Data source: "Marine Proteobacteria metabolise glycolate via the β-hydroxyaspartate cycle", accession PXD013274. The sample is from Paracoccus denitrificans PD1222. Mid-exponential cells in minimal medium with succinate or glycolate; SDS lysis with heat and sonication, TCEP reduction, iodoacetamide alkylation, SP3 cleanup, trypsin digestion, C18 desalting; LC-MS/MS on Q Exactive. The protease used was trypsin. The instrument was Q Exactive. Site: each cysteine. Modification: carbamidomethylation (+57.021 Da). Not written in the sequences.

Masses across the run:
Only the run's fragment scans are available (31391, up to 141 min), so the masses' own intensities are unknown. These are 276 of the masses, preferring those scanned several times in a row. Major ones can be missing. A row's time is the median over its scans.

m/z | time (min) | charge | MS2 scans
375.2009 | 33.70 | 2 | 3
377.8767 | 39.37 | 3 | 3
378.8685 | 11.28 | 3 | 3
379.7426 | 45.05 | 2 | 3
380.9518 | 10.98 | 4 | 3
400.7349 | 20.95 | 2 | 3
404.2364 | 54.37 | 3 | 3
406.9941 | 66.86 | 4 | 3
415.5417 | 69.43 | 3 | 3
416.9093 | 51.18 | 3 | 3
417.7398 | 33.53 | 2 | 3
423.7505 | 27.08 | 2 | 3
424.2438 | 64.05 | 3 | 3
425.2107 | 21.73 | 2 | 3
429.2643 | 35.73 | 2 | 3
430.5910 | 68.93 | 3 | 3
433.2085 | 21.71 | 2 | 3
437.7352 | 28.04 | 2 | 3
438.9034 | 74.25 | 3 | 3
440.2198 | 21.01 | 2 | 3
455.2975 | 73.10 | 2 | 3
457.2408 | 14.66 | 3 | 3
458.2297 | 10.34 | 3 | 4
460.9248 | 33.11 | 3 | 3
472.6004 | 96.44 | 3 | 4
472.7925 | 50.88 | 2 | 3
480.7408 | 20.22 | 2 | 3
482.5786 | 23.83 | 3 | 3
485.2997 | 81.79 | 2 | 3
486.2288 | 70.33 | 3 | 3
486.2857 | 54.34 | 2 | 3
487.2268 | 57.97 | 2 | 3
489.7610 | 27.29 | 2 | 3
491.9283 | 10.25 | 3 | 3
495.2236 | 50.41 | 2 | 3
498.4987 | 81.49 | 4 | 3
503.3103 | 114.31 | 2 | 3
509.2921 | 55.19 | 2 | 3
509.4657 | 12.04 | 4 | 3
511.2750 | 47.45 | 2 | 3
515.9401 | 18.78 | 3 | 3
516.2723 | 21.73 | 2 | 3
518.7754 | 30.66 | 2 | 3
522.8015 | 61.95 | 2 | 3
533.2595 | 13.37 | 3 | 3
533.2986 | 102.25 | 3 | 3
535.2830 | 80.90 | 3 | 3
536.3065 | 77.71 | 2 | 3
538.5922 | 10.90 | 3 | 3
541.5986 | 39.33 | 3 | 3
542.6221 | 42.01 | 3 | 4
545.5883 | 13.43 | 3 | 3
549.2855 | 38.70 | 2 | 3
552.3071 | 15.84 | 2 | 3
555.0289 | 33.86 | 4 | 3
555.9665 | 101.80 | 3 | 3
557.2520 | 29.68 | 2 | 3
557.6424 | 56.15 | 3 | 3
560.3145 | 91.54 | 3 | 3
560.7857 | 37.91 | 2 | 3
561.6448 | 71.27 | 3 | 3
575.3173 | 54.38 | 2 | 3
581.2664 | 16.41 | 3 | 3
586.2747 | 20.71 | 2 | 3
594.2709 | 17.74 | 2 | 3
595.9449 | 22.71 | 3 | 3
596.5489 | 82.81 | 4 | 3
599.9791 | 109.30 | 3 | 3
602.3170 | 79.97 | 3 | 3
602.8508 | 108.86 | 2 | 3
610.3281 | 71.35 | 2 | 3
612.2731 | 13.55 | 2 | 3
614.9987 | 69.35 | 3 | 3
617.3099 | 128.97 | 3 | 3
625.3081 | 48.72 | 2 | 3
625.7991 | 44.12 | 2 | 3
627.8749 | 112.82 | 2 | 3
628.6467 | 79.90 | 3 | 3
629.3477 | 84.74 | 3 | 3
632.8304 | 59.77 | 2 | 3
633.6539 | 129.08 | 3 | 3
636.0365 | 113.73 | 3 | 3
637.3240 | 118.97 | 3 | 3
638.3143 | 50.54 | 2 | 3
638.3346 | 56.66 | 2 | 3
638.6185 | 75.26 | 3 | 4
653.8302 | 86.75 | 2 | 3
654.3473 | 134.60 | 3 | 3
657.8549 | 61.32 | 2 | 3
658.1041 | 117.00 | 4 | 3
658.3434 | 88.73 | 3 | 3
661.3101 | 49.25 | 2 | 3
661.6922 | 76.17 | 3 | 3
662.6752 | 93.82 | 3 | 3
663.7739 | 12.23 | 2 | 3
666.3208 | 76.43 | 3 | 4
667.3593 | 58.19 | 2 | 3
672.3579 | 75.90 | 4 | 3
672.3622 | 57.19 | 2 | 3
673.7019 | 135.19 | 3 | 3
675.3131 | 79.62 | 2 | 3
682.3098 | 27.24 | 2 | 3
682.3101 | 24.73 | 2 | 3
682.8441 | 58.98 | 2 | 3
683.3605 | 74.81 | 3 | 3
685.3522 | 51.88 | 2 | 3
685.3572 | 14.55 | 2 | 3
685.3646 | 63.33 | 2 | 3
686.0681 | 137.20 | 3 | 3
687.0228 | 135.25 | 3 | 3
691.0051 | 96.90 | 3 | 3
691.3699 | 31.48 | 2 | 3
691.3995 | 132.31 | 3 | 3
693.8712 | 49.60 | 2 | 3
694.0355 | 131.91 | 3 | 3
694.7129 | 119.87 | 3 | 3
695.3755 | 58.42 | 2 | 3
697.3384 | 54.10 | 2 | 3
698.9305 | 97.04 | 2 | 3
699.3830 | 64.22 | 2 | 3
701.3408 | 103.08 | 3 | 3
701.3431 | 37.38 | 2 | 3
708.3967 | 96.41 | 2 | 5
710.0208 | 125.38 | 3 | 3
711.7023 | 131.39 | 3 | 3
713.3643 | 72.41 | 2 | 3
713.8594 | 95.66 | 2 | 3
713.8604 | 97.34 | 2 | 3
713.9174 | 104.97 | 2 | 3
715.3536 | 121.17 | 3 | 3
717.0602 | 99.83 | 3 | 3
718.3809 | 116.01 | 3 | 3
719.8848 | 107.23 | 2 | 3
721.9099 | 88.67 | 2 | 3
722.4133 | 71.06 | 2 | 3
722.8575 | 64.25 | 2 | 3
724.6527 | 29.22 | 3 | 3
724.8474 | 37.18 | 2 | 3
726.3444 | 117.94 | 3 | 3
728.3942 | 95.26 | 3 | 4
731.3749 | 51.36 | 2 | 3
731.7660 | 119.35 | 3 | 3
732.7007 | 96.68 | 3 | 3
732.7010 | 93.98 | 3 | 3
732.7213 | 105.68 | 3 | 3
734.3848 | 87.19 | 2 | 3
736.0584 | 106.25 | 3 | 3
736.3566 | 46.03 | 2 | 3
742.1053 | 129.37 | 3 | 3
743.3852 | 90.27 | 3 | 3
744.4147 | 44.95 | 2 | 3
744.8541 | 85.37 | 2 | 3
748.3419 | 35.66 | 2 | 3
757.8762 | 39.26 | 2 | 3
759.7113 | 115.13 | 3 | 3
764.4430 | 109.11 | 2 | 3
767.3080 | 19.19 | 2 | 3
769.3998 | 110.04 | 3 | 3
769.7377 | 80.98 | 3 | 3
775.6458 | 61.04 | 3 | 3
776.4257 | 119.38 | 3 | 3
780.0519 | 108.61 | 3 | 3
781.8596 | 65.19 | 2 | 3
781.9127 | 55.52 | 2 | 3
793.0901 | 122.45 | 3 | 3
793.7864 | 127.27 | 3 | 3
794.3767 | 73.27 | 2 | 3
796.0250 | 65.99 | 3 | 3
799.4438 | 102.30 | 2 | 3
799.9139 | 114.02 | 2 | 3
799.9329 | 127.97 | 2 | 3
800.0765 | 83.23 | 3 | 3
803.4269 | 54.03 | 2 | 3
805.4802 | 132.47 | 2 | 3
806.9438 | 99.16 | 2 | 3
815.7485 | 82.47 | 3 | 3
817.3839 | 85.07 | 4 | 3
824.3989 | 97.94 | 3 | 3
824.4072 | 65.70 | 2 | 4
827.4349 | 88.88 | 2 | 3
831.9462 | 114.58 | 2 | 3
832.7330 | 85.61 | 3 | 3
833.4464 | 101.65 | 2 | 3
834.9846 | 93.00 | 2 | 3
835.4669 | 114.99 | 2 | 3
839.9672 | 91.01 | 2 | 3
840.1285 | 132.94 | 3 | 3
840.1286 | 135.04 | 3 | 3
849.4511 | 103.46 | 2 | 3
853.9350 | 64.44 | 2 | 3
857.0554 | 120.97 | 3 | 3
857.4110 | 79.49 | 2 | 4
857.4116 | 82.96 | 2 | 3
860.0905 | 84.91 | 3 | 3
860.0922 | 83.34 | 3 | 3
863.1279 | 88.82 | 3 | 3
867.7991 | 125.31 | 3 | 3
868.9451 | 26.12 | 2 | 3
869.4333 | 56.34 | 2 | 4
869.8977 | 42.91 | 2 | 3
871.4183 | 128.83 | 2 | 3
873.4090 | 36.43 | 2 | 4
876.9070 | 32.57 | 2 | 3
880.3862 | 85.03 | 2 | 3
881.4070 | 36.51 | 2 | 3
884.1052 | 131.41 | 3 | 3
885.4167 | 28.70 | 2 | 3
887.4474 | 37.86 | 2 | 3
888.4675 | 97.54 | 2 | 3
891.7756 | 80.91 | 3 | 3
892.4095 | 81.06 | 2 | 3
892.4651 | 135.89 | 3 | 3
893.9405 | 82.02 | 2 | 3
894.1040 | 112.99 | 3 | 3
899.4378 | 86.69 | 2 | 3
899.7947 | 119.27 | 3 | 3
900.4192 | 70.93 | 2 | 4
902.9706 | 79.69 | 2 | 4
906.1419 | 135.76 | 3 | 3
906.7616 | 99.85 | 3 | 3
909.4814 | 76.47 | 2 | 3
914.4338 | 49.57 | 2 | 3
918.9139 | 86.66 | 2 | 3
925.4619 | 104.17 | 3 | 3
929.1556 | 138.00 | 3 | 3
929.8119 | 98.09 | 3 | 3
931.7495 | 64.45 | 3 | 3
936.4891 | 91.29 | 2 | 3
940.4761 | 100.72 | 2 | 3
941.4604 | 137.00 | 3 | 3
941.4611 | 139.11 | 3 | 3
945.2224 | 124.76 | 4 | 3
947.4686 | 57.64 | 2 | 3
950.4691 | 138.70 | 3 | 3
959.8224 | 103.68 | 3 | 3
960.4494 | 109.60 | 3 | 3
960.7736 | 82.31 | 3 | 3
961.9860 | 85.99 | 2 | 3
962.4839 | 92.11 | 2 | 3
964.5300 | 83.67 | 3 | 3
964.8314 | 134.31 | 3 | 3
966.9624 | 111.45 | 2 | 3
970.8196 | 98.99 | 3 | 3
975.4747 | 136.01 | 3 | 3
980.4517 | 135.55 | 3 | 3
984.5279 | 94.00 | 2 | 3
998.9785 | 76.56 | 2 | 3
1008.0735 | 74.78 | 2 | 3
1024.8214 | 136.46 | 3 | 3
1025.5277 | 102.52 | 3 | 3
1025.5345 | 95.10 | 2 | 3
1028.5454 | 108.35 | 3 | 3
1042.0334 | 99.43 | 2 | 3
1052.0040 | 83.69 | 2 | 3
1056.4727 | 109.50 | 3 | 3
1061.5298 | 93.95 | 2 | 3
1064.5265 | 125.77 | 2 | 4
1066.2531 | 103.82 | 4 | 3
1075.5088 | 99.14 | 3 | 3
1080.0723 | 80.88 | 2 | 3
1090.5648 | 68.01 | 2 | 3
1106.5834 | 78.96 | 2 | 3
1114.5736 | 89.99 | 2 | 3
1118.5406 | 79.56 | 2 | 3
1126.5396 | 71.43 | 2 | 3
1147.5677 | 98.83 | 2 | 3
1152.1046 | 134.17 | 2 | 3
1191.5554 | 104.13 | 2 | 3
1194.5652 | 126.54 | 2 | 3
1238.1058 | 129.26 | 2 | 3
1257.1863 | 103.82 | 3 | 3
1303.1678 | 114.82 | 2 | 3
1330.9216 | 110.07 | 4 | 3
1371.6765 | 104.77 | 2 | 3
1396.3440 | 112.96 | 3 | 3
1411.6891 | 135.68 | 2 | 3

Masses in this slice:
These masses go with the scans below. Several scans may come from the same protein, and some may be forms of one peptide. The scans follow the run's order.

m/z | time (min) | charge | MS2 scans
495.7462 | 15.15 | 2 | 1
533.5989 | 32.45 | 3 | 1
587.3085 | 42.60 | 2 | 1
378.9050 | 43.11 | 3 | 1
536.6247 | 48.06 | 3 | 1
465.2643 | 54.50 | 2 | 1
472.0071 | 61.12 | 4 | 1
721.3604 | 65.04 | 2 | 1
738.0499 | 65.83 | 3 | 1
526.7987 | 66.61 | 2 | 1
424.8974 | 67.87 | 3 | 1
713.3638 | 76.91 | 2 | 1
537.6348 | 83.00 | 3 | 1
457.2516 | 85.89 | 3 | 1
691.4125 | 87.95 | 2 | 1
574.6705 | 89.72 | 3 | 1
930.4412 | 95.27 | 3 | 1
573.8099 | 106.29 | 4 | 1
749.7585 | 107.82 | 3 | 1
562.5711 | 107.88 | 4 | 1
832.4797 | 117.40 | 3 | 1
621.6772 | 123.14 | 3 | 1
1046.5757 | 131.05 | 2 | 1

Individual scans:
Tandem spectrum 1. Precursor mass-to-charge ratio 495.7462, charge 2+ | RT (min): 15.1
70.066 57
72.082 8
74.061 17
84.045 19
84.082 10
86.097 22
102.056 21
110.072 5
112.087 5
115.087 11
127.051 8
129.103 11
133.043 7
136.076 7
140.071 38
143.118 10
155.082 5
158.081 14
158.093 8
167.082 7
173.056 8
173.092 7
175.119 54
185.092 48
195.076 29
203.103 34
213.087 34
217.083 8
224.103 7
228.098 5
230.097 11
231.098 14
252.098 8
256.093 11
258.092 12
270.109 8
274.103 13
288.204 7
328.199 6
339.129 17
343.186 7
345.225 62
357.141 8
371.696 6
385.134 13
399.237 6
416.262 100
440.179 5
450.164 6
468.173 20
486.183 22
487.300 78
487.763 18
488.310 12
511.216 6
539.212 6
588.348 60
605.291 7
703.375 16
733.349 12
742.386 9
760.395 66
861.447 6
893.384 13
Top candidate: ETGDTAAGLR
Probability correct: 99%
Protein: GCN5-related N-acetyltransferase (Pden_3622, A1B845)
Marked peaks:
imm. T	74.061
imm. E-H2O	84.045
imm. L/I	86.097
a1	102.056
imm. R-NH3	112.087
internal-TA-H2O	155.082
y1-NH3	158.093
internal-GD	173.056
internal-TA	173.092
y1	175.119
a2	203.103
b2-H2O	213.087
internal-DT	217.083
b2	231.098
internal-TGD-H2O	256.093
b3-H2O	270.109
internal-TGD	274.103
y2	288.204
y3-NH3	328.199
y7-H2O²⁺	343.186
y3	345.225
y8-H2O²⁺	371.696
b4-H2O	385.134
y4-NH3	399.237
y4	416.262
b5-H2O	486.183
y5	487.300
y6	588.348
y7	703.375
y8-H2O	742.386
y8	760.395
y9	861.447

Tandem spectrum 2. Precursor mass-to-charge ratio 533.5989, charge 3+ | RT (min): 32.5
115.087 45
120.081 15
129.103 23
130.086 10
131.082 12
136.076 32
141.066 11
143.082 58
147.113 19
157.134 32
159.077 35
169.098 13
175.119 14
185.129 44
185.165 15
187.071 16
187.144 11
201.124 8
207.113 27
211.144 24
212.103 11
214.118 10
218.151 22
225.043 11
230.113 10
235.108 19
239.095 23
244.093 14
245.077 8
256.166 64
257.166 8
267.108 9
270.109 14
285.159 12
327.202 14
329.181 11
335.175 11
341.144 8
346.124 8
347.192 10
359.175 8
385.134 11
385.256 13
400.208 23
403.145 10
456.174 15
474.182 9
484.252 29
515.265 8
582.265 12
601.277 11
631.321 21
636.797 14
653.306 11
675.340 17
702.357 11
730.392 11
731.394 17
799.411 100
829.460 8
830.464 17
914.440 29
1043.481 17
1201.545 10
Top candidate: AALAAGTEDPAFHEAK
Probability correct: 99%
Protein: 3-methylmercaptopropionyl-CoA dehydrogenase (Pden_2868, A1B608)
Marked peaks:
a2	115.087
imm. F	120.081
y1-H2O	129.103
y1-NH3	130.086
internal-GT-CO	131.082
internal-GT-H2O	141.066
b2	143.082
y1	147.113
internal-AL-CO	157.134
internal-GT	159.077
internal-PA	169.098
internal-AL	185.129
y2-NH3	201.124
internal-AGT-H2O	212.103
y2	218.151
internal-AGT	230.113
internal-ED	245.077
b3	256.166
internal-HE	267.108
b4	327.202
y3-H2O	329.181
internal-TED	346.124
y3	347.192
y7²⁺	400.208
internal-GTED	403.145
y4	484.252
internal-PAFHE	582.265
y11²⁺	601.277
y5	631.321
y12²⁺	636.797
internal-PAFHEA	653.306
y6	702.357
y7	799.411
y8	914.440
y9	1043.481
y11	1201.545

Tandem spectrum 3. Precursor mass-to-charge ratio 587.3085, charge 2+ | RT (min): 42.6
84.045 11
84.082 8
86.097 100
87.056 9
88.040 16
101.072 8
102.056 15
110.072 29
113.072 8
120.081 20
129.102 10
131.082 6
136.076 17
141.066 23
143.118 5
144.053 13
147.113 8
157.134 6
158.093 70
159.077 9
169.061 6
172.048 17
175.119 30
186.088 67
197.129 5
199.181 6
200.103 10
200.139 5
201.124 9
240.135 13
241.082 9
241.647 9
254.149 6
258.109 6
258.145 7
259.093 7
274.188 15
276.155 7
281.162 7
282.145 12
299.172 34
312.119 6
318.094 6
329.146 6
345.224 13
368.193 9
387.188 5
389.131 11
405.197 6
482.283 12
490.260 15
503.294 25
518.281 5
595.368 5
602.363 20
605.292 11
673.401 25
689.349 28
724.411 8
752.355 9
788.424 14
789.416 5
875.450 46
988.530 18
Top candidate: NALSVGNLEEK
Probability correct: 99%
Protein: 3-methylmercaptopropionyl-CoA dehydrogenase (Pden_2868, A1B608)
Marked peaks:
imm. E-H2O	84.045
imm. K-NH3	84.082
imm. L/I	86.097
a1	87.056
imm. E	102.056
y1-H2O	129.102
y1	147.113
a2	158.093
b2-NH3	169.061
b2	186.088
internal-LS	201.124
internal-EE-H2O	241.082
y2-H2O	258.145
internal-EE	259.093
y2	276.155
b3-H2O	281.162
b3-NH3	282.145
b3	299.172
b4-H2O	368.193
y3-H2O	387.188
y3	405.197
y4	518.281
y6	689.349
y7	788.424
y8	875.450
y9	988.530

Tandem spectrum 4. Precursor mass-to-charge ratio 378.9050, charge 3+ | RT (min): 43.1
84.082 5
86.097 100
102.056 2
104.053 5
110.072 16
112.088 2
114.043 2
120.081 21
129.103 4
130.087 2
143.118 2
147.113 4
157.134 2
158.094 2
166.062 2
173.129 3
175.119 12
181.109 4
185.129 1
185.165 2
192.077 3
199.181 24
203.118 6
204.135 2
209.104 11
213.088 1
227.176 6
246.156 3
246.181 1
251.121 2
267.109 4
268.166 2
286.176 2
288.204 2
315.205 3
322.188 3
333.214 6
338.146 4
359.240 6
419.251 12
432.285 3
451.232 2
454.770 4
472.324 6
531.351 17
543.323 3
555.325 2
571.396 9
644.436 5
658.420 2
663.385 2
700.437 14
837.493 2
Top candidate: ILAHEVILAR
Probability correct: 99%
Protein: Molybdate ABC transporter, ATPase subunit (Pden_2667, A1B5G0)
Marked peaks:
imm. L/I	86.097
imm. E	102.056
imm. H	110.072
imm. R-NH3	112.088
internal-LA-CO	157.134
y1-NH3	158.094
y1	175.119
internal-AH-CO	181.109
internal-LA	185.129
a2	199.181
internal-AH	209.104
b2	227.176
y2	246.156
internal-HE	267.109
internal-LAH	322.188
internal-AHE	338.146
y3	359.240
y7²⁺	419.251
internal-LAHE	451.232
y8²⁺	454.770
y4	472.324
y5	571.396
b6	663.385
y6	700.437
y7	837.493

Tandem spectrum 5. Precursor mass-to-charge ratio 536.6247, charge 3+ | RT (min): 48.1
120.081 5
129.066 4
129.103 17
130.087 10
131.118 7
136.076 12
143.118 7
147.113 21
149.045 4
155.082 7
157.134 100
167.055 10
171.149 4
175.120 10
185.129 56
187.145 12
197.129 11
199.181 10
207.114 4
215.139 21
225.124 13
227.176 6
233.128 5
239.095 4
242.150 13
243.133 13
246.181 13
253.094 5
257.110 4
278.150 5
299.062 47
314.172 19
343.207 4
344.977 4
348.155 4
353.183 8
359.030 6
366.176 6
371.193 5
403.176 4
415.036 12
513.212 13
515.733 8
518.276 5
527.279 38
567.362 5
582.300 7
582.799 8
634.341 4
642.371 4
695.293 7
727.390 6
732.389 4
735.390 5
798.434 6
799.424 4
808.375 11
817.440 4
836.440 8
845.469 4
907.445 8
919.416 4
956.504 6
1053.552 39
Top candidate: ALELQPGTACHAIVK
Probability correct: 99%
Protein: Molybdate ABC transporter, ATPase subunit (Pden_2667, A1B5G0)
Marked peaks:
y1-H2O	129.103
y1-NH3	130.087
y1	147.113
internal-PG	155.082
a2	157.134
b2	185.129
internal-LE-CO	215.139
internal-LE-H2O	225.124
internal-LQ	242.150
internal-LE	243.133
y2	246.181
b3	314.172
internal-ELQ-H2O	353.183
internal-ELQ	371.193
y10-H2O²⁺	518.276
y10²⁺	527.279
y5	567.362
y11-H2O²⁺	582.300
y11-NH3²⁺	582.799
y6	727.390
y7	798.434
y9	956.504
y10	1053.552

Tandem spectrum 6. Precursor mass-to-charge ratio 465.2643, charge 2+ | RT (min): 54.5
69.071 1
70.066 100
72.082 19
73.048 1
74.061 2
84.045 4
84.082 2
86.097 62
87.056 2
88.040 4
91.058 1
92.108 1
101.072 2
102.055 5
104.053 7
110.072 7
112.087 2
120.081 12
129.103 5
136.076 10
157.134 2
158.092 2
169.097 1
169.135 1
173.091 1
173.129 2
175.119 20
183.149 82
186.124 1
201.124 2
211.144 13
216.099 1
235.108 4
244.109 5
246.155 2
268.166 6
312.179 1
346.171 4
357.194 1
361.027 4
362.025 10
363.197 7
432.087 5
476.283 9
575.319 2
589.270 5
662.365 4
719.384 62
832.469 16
Top candidate: PIGWISTR
Probability correct: 90%
Marked peaks:
imm. P	70.066
imm. T	74.061
imm. L/I	86.097
imm. R-NH3	112.087
y1-NH3	158.092
internal-IS-CO	173.129
y1	175.119
a2	183.149
internal-IS	201.124
b2	211.144
internal-GW	244.109
b3	268.166
y3-NH3	346.171
internal-IGW	357.194
y3	363.197
y4	476.283
y5	662.365
y6	719.384
y7	832.469

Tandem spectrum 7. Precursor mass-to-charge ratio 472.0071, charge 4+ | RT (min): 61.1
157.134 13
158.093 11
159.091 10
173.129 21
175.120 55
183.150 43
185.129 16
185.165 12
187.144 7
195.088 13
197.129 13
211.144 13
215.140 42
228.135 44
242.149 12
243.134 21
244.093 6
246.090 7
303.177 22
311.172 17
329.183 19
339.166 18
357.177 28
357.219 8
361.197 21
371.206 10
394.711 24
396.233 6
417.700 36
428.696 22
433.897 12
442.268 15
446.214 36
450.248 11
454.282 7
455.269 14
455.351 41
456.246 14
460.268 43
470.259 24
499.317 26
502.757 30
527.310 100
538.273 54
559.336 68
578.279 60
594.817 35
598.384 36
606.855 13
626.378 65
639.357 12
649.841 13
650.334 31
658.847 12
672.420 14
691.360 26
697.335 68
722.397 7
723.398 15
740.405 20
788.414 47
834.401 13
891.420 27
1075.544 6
Top candidate: IEGGLVQLALGHGAQHER
Probability correct: 99%
Protein: Molybdate ABC transporter, ATPase subunit (Pden_2667, A1B5G0)
Marked peaks:
y1-NH3	158.093
y1	175.120
a2	215.140
internal-GGL	228.135
internal-ALG	242.149
b2	243.134
internal-EGG	244.093
a4	329.183
b4-H2O	339.166
b4	357.177
y7²⁺	417.700
a5	442.268
y8²⁺	446.214
b5	470.259
y9²⁺	502.757
y10²⁺	538.273
y11²⁺	594.817
y12-H2O²⁺	649.841
y12-NH3²⁺	650.334
y12²⁺	658.847
y6	697.335
y7	834.401
y8	891.420
y10	1075.544
Probably co-isolated: RLWAVPIGTASDK, charge 3, m/z 471.93; its peaks: b4 527.310, y6 578.279, b5 626.378, y7 691.360, y8 788.414

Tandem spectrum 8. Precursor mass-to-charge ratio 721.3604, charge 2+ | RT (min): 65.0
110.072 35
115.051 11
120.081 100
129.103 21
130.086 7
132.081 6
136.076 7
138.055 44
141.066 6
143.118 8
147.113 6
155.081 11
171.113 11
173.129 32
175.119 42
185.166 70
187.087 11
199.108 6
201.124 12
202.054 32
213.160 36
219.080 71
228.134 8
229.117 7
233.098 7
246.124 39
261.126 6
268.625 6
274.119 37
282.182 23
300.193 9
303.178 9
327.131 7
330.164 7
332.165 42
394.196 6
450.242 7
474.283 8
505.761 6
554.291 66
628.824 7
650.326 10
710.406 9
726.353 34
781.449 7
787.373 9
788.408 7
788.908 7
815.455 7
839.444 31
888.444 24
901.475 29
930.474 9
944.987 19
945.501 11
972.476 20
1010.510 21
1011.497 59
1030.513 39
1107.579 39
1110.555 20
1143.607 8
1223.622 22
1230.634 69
Top candidate: AM(+15.99)LVGDLPYYQR
Probability correct: 99%
Protein: GCN5-related N-acetyltransferase (Pden_3622, A1B845)
Marked peaks:
imm. Y	136.076
b2-CH4SO	155.081
y1	175.119
b2	219.080
y2	303.178
b3	332.165
y5	726.353
y6	839.444
y8	1011.497
y9	1110.555
y10	1223.622
Probably co-isolated: IVSIEEQEVAGLR, charge 2, m/z 721.90; its peaks: b2 213.160, b3 300.193, y8 901.475, y9 1030.513, y10 1143.607, y11 1230.634

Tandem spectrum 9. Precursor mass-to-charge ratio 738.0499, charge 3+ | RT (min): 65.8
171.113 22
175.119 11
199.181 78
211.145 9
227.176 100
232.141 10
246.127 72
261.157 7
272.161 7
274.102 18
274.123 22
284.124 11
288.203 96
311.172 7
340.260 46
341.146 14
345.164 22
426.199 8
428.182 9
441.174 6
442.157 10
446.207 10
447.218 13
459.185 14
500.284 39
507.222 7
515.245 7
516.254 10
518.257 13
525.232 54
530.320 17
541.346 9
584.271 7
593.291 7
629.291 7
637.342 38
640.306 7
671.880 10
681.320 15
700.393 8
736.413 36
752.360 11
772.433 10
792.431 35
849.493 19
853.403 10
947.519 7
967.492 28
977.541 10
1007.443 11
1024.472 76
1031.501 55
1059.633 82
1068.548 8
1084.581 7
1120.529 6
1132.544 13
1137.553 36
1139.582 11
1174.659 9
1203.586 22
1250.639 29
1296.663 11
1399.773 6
Top candidate: AVTGDANPSGPADPLIVHPDIR
Probability correct: 99%
Protein: 3-methylmercaptopropionyl-CoA dehydrogenase (Pden_2868, A1B608)
Marked peaks:
b2	171.113
y1	175.119
b3	272.161
internal-TGD	274.102
internal-PAD	284.124
y2	288.203
b4-H2O	311.172
internal-GPAD	341.146
b5-H2O	426.199
y4	500.284
b6	515.245
internal-PSGPAD	525.232
y9²⁺	530.320
b7	629.291
y5	637.342
y12²⁺	671.880
y13²⁺	700.393
y6	736.413
y15²⁺	792.431
y7	849.493
y9	1059.633
y10	1174.659
y13	1399.773
Probably co-isolated: LILIGNTAYAGENK, charge 2, m/z 738.91; its peaks: b2 227.176, y2 261.157, b3 340.260, y4 447.218, y5 518.257, y6 681.320, y7 752.360, y8 853.403, y10 1024.472, y11 1137.553, y12 1250.639

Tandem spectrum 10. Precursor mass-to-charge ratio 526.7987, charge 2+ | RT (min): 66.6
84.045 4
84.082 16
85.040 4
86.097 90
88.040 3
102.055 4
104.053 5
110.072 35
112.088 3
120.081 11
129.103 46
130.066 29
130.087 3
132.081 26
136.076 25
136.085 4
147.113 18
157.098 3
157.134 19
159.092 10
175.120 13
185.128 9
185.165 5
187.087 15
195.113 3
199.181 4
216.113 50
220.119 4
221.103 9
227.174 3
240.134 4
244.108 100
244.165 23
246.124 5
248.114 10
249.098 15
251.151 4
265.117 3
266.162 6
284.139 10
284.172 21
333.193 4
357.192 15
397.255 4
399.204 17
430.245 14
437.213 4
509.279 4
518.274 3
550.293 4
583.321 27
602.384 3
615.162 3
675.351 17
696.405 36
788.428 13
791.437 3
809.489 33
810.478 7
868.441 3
Top candidate: GWLLGELHK
Probability correct: 99%
Protein: 3-methylmercaptopropionyl-CoA dehydrogenase (Pden_2868, A1B608)
Marked peaks:
imm. E-H2O	84.045
imm. K-NH3	84.082
imm. L/I	86.097
imm. E	102.055
imm. H	110.072
y1-H2O	129.103
y1-NH3	130.087
y1	147.113
imm. W	159.092
internal-LL-CO	199.181
a2	216.113
internal-LL	227.174
b2	244.108
internal-LH	251.151
y2-H2O	266.162
y2	284.172
b3	357.192
y3	397.255
internal-GELH	437.213
y5	583.321
y6	696.405
y7	809.489

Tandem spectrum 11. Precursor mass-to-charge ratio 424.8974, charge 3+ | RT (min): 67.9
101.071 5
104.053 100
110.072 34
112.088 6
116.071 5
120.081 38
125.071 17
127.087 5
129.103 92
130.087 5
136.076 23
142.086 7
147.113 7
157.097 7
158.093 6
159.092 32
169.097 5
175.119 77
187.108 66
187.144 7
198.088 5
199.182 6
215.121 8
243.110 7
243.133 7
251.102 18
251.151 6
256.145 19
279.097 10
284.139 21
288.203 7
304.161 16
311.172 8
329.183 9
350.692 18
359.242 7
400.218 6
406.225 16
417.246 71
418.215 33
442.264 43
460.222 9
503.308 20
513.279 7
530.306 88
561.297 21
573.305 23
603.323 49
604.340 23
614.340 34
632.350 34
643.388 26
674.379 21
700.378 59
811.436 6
Top candidate: KAEIMPWLER
Probability correct: 99%
Protein: Molybdate ABC transporter, ATPase subunit (Pden_2667, A1B5G0)
Marked peaks:
imm. M	104.053
imm. R-NH3	112.088
y1-NH3	158.093
imm. W	159.092
y1	175.119
y2	304.161
b3-H2O	311.172
b3	329.183
y5²⁺	350.692
y3-NH3	400.218
y3	417.246
b4	442.264
b5	573.305
y4	603.323
y5	700.378

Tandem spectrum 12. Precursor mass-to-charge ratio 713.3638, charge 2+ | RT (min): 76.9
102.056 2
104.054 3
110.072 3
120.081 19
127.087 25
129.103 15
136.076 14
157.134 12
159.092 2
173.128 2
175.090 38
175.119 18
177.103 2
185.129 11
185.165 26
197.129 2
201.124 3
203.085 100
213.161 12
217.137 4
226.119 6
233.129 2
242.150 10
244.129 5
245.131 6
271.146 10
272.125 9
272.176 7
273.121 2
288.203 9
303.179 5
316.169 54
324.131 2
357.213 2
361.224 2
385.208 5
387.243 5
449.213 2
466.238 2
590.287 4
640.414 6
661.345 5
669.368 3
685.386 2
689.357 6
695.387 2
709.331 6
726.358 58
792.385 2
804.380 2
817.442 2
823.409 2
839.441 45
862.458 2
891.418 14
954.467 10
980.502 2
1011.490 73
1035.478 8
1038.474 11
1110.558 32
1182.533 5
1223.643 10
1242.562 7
Relative to scan 8, this peptide measures about 15.99 Da lighter. Recurring here: that scan's y1, y2, y5, y6, y8, y9 and y10. Moved by the same mass: that scan's b2 to 203.085, b3 to 316.169.
Top candidate: AMLVGDLPYYQR
Probability correct: 99%
Protein: GCN5-related N-acetyltransferase (Pden_3622, A1B845)
Marked peaks:
imm. M	104.054
imm. Y	136.076
a2	175.090
y1	175.119
internal-LV-CO	185.165
b2	203.085
internal-LV	213.161
internal-ML-CO	217.137
internal-ML	245.131
internal-VGD	272.125
y2	303.179
b3	316.169
internal-LVGD	385.208
y3-NH3	449.213
y3	466.238
y5-NH3	709.331
y5	726.358
y6	839.441
y7	954.467
y8	1011.490
y9	1110.558
y10	1223.643

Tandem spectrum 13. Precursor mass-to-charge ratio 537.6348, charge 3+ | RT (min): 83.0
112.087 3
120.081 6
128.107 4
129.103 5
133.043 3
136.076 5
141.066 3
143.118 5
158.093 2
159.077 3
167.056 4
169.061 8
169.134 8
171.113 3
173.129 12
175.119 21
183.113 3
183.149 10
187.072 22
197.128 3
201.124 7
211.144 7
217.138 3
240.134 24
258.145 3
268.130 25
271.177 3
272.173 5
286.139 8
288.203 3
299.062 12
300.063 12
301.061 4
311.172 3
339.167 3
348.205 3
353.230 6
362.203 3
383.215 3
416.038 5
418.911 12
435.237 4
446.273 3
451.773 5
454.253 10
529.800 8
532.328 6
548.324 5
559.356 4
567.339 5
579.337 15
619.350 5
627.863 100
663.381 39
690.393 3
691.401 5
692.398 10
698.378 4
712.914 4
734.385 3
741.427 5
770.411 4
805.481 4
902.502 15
Top candidate: EGVAPVRPLCLMLR
Probability correct: 99%
Protein: GCN5-related N-acetyltransferase (Pden_3622, A1B845)
Marked peaks:
imm. R-NH3	112.087
imm. C(cam)	133.043
internal-VA-CO	143.118
y1-NH3	158.093
a2	159.077
b2-H2O	169.061
internal-PV-CO	169.134
internal-VA	171.113
y1	175.119
internal-PL-CO	183.149
b2	187.072
internal-PV	197.128
internal-PL	211.144
a3	258.145
b3-H2O	268.130
y2-NH3	271.177
b3	286.139
y2	288.203
b4-H2O	339.167
internal-PVR	353.230
y8²⁺	529.800
y4	532.328
y9²⁺	579.337
y10-NH3²⁺	619.350
y10²⁺	627.863
y11²⁺	663.381
y12²⁺	712.914
y13²⁺	741.427
y7	902.502

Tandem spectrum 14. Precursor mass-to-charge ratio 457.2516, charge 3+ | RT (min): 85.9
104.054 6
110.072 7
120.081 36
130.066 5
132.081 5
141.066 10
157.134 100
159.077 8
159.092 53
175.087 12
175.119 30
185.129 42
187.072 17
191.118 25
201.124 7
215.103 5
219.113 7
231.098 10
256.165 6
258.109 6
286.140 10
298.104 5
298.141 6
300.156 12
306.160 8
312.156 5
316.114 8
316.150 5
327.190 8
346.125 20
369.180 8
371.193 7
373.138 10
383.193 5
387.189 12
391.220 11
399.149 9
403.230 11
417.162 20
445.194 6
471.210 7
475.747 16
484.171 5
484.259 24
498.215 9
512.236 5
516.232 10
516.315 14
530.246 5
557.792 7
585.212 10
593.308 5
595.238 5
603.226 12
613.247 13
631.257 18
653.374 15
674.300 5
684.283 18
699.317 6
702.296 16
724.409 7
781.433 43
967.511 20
Top candidate: ALAFWGAHLIDR
Probability correct: 99%
Protein: 3-methylmercaptopropionyl-CoA dehydrogenase (Pden_2868, A1B608)
Marked peaks:
imm. H	110.072
imm. F	120.081
a2	157.134
imm. W	159.092
y1	175.119
b2	185.129
internal-AF-CO	191.118
internal-AF	219.113
b3	256.165
y5²⁺	327.190
y7²⁺	391.220
b4	403.230
y8-NH3²⁺	475.747
b9²⁺	484.259
y4	516.315
y9²⁺	557.792
y10²⁺	593.308
y5	653.374
y6	724.409
y7	781.433
b9	967.511

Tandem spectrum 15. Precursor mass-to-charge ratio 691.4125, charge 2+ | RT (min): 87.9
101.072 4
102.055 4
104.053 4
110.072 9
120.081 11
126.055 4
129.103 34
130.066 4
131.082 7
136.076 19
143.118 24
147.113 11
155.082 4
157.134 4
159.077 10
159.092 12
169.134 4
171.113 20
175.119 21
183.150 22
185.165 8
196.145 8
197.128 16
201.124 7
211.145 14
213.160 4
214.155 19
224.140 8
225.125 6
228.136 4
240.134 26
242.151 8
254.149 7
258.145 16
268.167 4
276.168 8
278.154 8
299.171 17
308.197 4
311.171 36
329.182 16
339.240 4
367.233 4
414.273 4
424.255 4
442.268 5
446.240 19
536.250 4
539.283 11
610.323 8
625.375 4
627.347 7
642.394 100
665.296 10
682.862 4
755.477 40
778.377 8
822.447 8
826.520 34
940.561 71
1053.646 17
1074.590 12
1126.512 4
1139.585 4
Top candidate: GLSALNALPVAVTR
Probability correct: 99%
Protein: Molybdate ABC transporter, ATPase subunit (Pden_2667, A1B5G0)
Marked peaks:
internal-SA-CO	131.082
a2	143.118
internal-SA	159.077
internal-PV-CO	169.134
b2	171.113
y1	175.119
internal-PV	197.128
internal-LS	201.124
internal-LN	228.136
b3-H2O	240.134
b3	258.145
internal-PVA	268.167
y2	276.168
internal-ALN	299.171
b4-H2O	311.171
b4	329.182
internal-PVAV	367.233
a5	414.273
b5-H2O	424.255
b5	442.268
b6-NH3	539.283
b7-NH3	610.323
y6-NH3	625.375
b7	627.347
y6	642.394
y7	755.477
y8	826.520
y9	940.561
y10	1053.646
Probably co-isolated: LPPLKPADIGGAYIEETMR, charge 3, m/z 691.03; its peaks: b2 211.145, b3 308.197, y4 536.250, y5 665.296, y6 778.377

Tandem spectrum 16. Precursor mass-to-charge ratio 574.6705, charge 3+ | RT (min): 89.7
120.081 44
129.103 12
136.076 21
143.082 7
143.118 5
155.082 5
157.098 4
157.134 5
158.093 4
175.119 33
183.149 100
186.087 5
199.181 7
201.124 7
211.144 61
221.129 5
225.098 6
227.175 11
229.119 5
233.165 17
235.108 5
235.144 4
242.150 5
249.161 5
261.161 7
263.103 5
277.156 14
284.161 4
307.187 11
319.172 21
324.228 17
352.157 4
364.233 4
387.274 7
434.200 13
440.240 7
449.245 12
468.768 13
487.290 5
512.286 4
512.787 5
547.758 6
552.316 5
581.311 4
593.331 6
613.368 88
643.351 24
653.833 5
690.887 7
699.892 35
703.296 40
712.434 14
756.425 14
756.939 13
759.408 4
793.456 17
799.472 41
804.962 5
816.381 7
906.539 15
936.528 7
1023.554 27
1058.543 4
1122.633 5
Top candidate: LPILYVSHSVPEVLR
Probability correct: 99%
Protein: Molybdate ABC transporter, ATPase subunit (Pden_2667, A1B5G0)
Marked peaks:
imm. Y	136.076
y1-NH3	158.093
y1	175.119
a2	183.149
internal-IL-CO	199.181
internal-EV-CO	201.124
b2	211.144
internal-SH	225.098
internal-IL	227.175
internal-EV	229.119
internal-LY-CO	249.161
internal-LY	277.156
internal-SVP	284.161
y5²⁺	307.187
b3	324.228
y3	387.274
y8²⁺	468.768
internal-PILY	487.290
y9²⁺	512.286
y9²⁺ 13C	512.787
y5	613.368
y11²⁺	643.351
y12-H2O²⁺	690.887
y12²⁺	699.892
y6	712.434
y13²⁺	756.425
y7	799.472
y14²⁺	804.962
y8	936.528
y9	1023.554
y10	1122.633

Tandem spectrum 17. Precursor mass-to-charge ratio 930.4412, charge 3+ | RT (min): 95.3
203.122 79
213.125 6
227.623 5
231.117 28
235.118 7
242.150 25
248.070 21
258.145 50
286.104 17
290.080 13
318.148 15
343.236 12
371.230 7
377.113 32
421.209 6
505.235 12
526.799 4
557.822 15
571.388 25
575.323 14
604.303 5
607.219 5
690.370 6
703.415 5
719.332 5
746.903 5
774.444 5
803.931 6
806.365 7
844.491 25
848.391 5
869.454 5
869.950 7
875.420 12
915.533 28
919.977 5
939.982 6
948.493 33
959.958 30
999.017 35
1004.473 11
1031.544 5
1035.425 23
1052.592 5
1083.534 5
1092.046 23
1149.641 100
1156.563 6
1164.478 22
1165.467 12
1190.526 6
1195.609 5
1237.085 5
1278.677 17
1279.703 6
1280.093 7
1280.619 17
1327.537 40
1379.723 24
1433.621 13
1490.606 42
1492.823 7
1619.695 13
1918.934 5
Top candidate: MVSCEWTGTMNLTEPHAGTDLGLLR
Probability correct: 99%
Protein: 3-methylmercaptopropionyl-CoA dehydrogenase (Pden_2868, A1B608)
Marked peaks:
a2	203.122
b2	231.117
internal-PH	235.118
internal-SC	248.070
internal-CE	290.080
b3	318.148
internal-SCE	377.113
y10²⁺	526.799
y5	571.388
y11²⁺	575.323
b5	607.219
y13²⁺	690.370
y14²⁺	746.903
y15²⁺	803.931
y8	844.491
y16²⁺	869.454
y16²⁺ 13C	869.950
y9	915.533
y17²⁺	919.977
y18-NH3²⁺	939.982
y18²⁺	948.493
y19²⁺	999.017
y10	1052.592
y20-NH3²⁺	1083.534
y20²⁺	1092.046
y11	1149.641
y21²⁺	1156.563
b10-H2O	1165.467
y12	1278.677
y23²⁺	1280.093
y13	1379.723
y14	1492.823
Probably co-isolated: TGVIYYENDSDVNESR, charge 2, m/z 930.92; its peaks: b3 258.145, b4 371.230, y4 505.235, y5 604.303, y6 719.332, y7 806.365, y10 1164.478, y11 1327.537, y12 1490.606

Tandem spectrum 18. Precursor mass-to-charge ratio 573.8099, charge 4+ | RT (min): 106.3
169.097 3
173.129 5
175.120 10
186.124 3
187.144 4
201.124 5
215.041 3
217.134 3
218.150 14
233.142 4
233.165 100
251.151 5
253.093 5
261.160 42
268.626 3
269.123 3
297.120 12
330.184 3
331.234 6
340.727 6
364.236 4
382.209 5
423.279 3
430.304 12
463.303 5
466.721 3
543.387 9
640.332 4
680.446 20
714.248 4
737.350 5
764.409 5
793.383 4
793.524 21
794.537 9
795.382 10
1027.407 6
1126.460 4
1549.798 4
Top candidate: IFISAGDHDMAQNVIHLVLAK
Probability correct: 90%
Protein: 3-methylmercaptopropionyl-CoA dehydrogenase (Pden_2868, A1B608)
Marked peaks:
y2-NH3	201.124
y2	218.150
a2	233.165
internal-IH	251.151
internal-DH	253.093
b2	261.160
y3	331.234
y6²⁺	340.727
internal-IHL	364.236
y4	430.304
internal-VIHL	463.303
y5	543.387
y18³⁺	640.332
y6	680.446
y7	793.524

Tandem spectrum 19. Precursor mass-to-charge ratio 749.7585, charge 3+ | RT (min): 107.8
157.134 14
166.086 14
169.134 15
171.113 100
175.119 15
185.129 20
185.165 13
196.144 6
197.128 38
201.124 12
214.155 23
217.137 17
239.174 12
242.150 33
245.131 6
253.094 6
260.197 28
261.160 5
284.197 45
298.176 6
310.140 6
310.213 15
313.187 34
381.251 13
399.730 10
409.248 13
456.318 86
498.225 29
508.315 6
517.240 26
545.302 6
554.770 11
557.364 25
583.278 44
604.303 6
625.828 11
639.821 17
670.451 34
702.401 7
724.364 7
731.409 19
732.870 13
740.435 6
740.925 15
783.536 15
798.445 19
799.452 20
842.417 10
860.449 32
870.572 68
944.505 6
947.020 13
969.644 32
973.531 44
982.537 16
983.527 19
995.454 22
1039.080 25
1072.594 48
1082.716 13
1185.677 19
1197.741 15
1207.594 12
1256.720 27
Top candidate: AVLADDKEAHDLVSLLTPVIK
Probability correct: 99%
Protein: 3-methylmercaptopropionyl-CoA dehydrogenase (Pden_2868, A1B608)
Marked peaks:
internal-LA-CO	157.134
internal-PV-CO	169.134
b2	171.113
internal-LA	185.129
internal-PV	197.128
internal-SL	201.124
internal-HD	253.094
y2	260.197
b3	284.197
internal-TPV	298.176
internal-PVI	310.213
y4	456.318
y5	557.364
b11²⁺	583.278
b12²⁺	639.821
y6	670.451
b14-NH3²⁺	724.364
b14²⁺	732.870
y7	783.536
b8	842.417
y8	870.572
y17²⁺	947.020
y9	969.644
y18-H2O²⁺	973.531
y18²⁺	982.537
y19²⁺	1039.080
y10	1082.716
y11	1197.741

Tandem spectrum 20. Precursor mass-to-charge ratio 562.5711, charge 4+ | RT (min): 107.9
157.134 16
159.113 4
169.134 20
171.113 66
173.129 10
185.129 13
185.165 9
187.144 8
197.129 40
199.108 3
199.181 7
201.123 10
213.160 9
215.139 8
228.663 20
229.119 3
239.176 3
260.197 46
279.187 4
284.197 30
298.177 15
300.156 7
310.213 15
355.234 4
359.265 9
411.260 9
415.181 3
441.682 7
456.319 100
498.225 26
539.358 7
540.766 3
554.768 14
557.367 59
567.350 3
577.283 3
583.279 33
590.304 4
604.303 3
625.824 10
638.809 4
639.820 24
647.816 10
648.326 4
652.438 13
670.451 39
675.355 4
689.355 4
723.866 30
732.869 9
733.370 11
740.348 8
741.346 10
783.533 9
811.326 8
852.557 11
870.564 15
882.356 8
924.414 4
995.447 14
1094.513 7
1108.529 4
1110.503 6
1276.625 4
Same neutral mass as scan 19, in a different charge state and at about the same time. The peaks in common include that scan's b12²⁺, b14²⁺, y2, y4, y5, y6, y7 and y8.
Top candidate: AVLADDKEAHDLVSLLTPVIK
Probability correct: 99%
Protein: 3-methylmercaptopropionyl-CoA dehydrogenase (Pden_2868, A1B608)
Marked peaks:
internal-LA-CO	157.134
internal-PV-CO	169.134
b2	171.113
internal-SL-CO	173.129
internal-LA	185.129
internal-VL-CO	185.165
internal-LT-CO	187.144
internal-PV	197.129
internal-TP	199.108
internal-SL	201.123
internal-VL	213.160
internal-LT	215.139
y4²⁺	228.663
internal-DL	229.119
y2	260.197
y5²⁺	279.187
b3	284.197
internal-TPV	298.177
internal-LAD	300.156
internal-PVI	310.213
b4	355.234
y3	359.265
internal-LTPV	411.260
internal-LADD	415.181
y4	456.319
y5-H2O	539.358
y5	557.367
b11²⁺	583.279
b12²⁺	639.820
y6-H2O	652.438
y6	670.451
b13²⁺	689.355
b14-H2O²⁺	723.866
b14²⁺	732.869
b14²⁺ 13C	733.370
y7	783.533
y8-H2O	852.557
y8	870.564

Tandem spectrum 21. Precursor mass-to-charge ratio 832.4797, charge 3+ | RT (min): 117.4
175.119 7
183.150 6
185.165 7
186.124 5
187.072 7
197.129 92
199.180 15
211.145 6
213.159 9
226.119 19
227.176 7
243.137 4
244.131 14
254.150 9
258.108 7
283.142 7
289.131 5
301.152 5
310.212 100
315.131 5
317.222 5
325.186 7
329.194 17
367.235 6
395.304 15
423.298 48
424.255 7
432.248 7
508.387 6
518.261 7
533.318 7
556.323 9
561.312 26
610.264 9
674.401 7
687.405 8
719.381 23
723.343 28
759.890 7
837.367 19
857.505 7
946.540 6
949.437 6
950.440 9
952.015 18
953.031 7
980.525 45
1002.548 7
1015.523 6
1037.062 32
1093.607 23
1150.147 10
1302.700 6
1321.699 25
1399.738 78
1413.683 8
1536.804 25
Top candidate: PVLLLGPVAVHPTAQGEGLGGLLMR
Probability correct: 90%
Protein: GCN5-related N-acetyltransferase (Pden_3622, A1B845)
Marked peaks:
y1	175.119
internal-VL-CO	185.165
internal-GE	187.072
b2	197.129
internal-LL-CO	199.180
internal-VL	213.159
internal-LL	227.176
internal-GPV	254.150
internal-TAQ-H2O	283.142
y2-NH3	289.131
internal-TAQ	301.152
b3	310.212
internal-QGE	315.131
internal-GPVA	325.186
internal-LGPV	367.235
a4	395.304
b4	423.298
b14-H2O²⁺	674.401
y15-H2O²⁺	759.890
y19²⁺	952.015
y20²⁺	980.525
y10	1002.548
y21²⁺	1037.062
y22²⁺	1093.607
y23²⁺	1150.147
y13	1302.700
y14	1399.738
y15	1536.804

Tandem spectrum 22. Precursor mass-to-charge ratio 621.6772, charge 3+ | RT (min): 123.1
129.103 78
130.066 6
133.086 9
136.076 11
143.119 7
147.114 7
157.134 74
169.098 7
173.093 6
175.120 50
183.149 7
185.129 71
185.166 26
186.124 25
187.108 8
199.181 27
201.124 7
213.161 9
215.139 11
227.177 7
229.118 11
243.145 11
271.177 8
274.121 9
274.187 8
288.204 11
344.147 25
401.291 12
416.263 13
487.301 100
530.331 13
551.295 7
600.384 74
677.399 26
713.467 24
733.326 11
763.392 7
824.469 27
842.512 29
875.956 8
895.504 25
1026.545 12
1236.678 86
Top candidate: LAAEGGKPIMAFFELIR
Probability correct: 99%
Protein: 3-methylmercaptopropionyl-CoA dehydrogenase (Pden_2868, A1B608)
Marked peaks:
a2	157.134
y1	175.120
b2	185.129
internal-GK	186.124
internal-LI-CO	199.181
internal-LI	227.177
internal-GGK	243.145
y2-NH3	271.177
y2	288.204
y3	401.291
y4	530.331
y5	677.399
y6	824.469
y7	895.504
y8	1026.545
y10	1236.678

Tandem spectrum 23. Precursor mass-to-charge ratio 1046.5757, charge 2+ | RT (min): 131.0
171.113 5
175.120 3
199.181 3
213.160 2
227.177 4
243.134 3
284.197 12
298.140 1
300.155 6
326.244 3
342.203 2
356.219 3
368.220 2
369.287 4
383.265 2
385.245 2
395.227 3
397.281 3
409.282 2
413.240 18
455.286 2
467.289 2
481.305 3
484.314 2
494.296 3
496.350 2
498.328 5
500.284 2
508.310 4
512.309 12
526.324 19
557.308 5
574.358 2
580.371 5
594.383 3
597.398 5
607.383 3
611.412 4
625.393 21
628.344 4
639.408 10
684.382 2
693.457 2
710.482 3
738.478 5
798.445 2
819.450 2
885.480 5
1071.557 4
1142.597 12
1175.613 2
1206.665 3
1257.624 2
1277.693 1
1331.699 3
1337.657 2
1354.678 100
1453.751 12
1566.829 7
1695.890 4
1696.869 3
Top candidate: ILGLELVPDAWSGIAGPVER
Probability correct: 99%
Protein: GCN5-related N-acetyltransferase (Pden_3622, A1B845)
Marked peaks:
internal-LG	171.113
y1	175.120
a2	199.181
internal-LV	213.160
b2	227.177
internal-LE	243.134
b3	284.197
internal-GLE	300.155
internal-ELV	342.203
internal-LEL	356.219
a4	369.287
b4	397.281
internal-LGLE	413.240
internal-LELV	455.286
a5	498.328
y4	500.284
b5-H2O	508.310
b5	526.324
y5	557.308
a6	611.412
y6	628.344
b6	639.408
a7	710.482
b7	738.478
y8	798.445
y9	885.480
y10	1071.557
y11	1142.597
y12	1257.624
y13-NH3	1337.657
y13	1354.678
y14	1453.751
y15	1566.829

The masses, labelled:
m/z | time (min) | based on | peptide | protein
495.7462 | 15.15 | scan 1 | ETGDTAAGLR | GCN5-related N-acetyltransferase (A1B845)
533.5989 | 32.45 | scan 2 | AALAAGTEDPAFHEAK | 3-methylmercaptopropionyl-CoA dehydrogenase (A1B608)
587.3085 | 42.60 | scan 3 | NALSVGNLEEK | 3-methylmercaptopropionyl-CoA dehydrogenase (A1B608)
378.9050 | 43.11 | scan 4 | ILAHEVILAR | Molybdate ABC transporter, ATPase subunit (A1B5G0)
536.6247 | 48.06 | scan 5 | ALELQPGTACHAIVK | Molybdate ABC transporter, ATPase subunit (A1B5G0)
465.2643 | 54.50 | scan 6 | PIGWISTR | -
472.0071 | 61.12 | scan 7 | IEGGLVQLALGHGAQHER | Molybdate ABC transporter, ATPase subunit (A1B5G0)
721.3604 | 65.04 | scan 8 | AM(+15.99)LVGDLPYYQR | GCN5-related N-acetyltransferase (A1B845)
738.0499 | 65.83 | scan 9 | AVTGDANPSGPADPLIVHPDIR | 3-methylmercaptopropionyl-CoA dehydrogenase (A1B608)
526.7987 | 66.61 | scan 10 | GWLLGELHK | 3-methylmercaptopropionyl-CoA dehydrogenase (A1B608)
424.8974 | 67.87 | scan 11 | KAEIMPWLER | Molybdate ABC transporter, ATPase subunit (A1B5G0)
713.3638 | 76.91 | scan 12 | AMLVGDLPYYQR | GCN5-related N-acetyltransferase (A1B845)
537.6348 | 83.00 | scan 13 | EGVAPVRPLCLMLR | GCN5-related N-acetyltransferase (A1B845)
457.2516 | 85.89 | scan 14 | ALAFWGAHLIDR | 3-methylmercaptopropionyl-CoA dehydrogenase (A1B608)
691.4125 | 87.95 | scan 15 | GLSALNALPVAVTR | Molybdate ABC transporter, ATPase subunit (A1B5G0)
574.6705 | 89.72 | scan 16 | LPILYVSHSVPEVLR | Molybdate ABC transporter, ATPase subunit (A1B5G0)
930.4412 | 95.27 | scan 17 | MVSCEWTGTMNLTEPHAGTDLGLLR | 3-methylmercaptopropionyl-CoA dehydrogenase (A1B608)
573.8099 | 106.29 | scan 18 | IFISAGDHDMAQNVIHLVLAK | 3-methylmercaptopropionyl-CoA dehydrogenase (A1B608)
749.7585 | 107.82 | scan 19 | AVLADDKEAHDLVSLLTPVIK | 3-methylmercaptopropionyl-CoA dehydrogenase (A1B608)
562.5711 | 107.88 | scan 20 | AVLADDKEAHDLVSLLTPVIK | 3-methylmercaptopropionyl-CoA dehydrogenase (A1B608)
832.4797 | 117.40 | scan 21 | PVLLLGPVAVHPTAQGEGLGGLLMR | GCN5-related N-acetyltransferase (A1B845)
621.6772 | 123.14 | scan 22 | LAAEGGKPIMAFFELIR | 3-methylmercaptopropionyl-CoA dehydrogenase (A1B608)
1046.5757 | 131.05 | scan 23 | ILGLELVPDAWSGIAGPVER | GCN5-related N-acetyltransferase (A1B845)

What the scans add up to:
- Scans 1, 8, 12, 13, 21 and 23: 5 peptides of GCN5-related N-acetyltransferase (Pden_3622, A1B845). These scans cover residues 37-50, 71-95, 109-120 and 140-169 of its 186 residues.
- Scans 2, 3, 9, 10, 14, 17, 18, 19, 20 and 22: 9 peptides of 3-methylmercaptopropionyl-CoA dehydrogenase (Pden_2868, A1B608). These scans cover residues 152-176, 194-214, 245-255, 273-281, 324-345, 360-392, 450-466 and 540-555 of its 592 residues.
- Scans 4, 5, 7, 11, 15 and 16: 6 peptides of Molybdate ABC transporter, ATPase subunit (Pden_2667, A1B5G0). These scans cover residues 163-172, 179-193, 273-282, 287-318 and 330-344 of its 351 residues.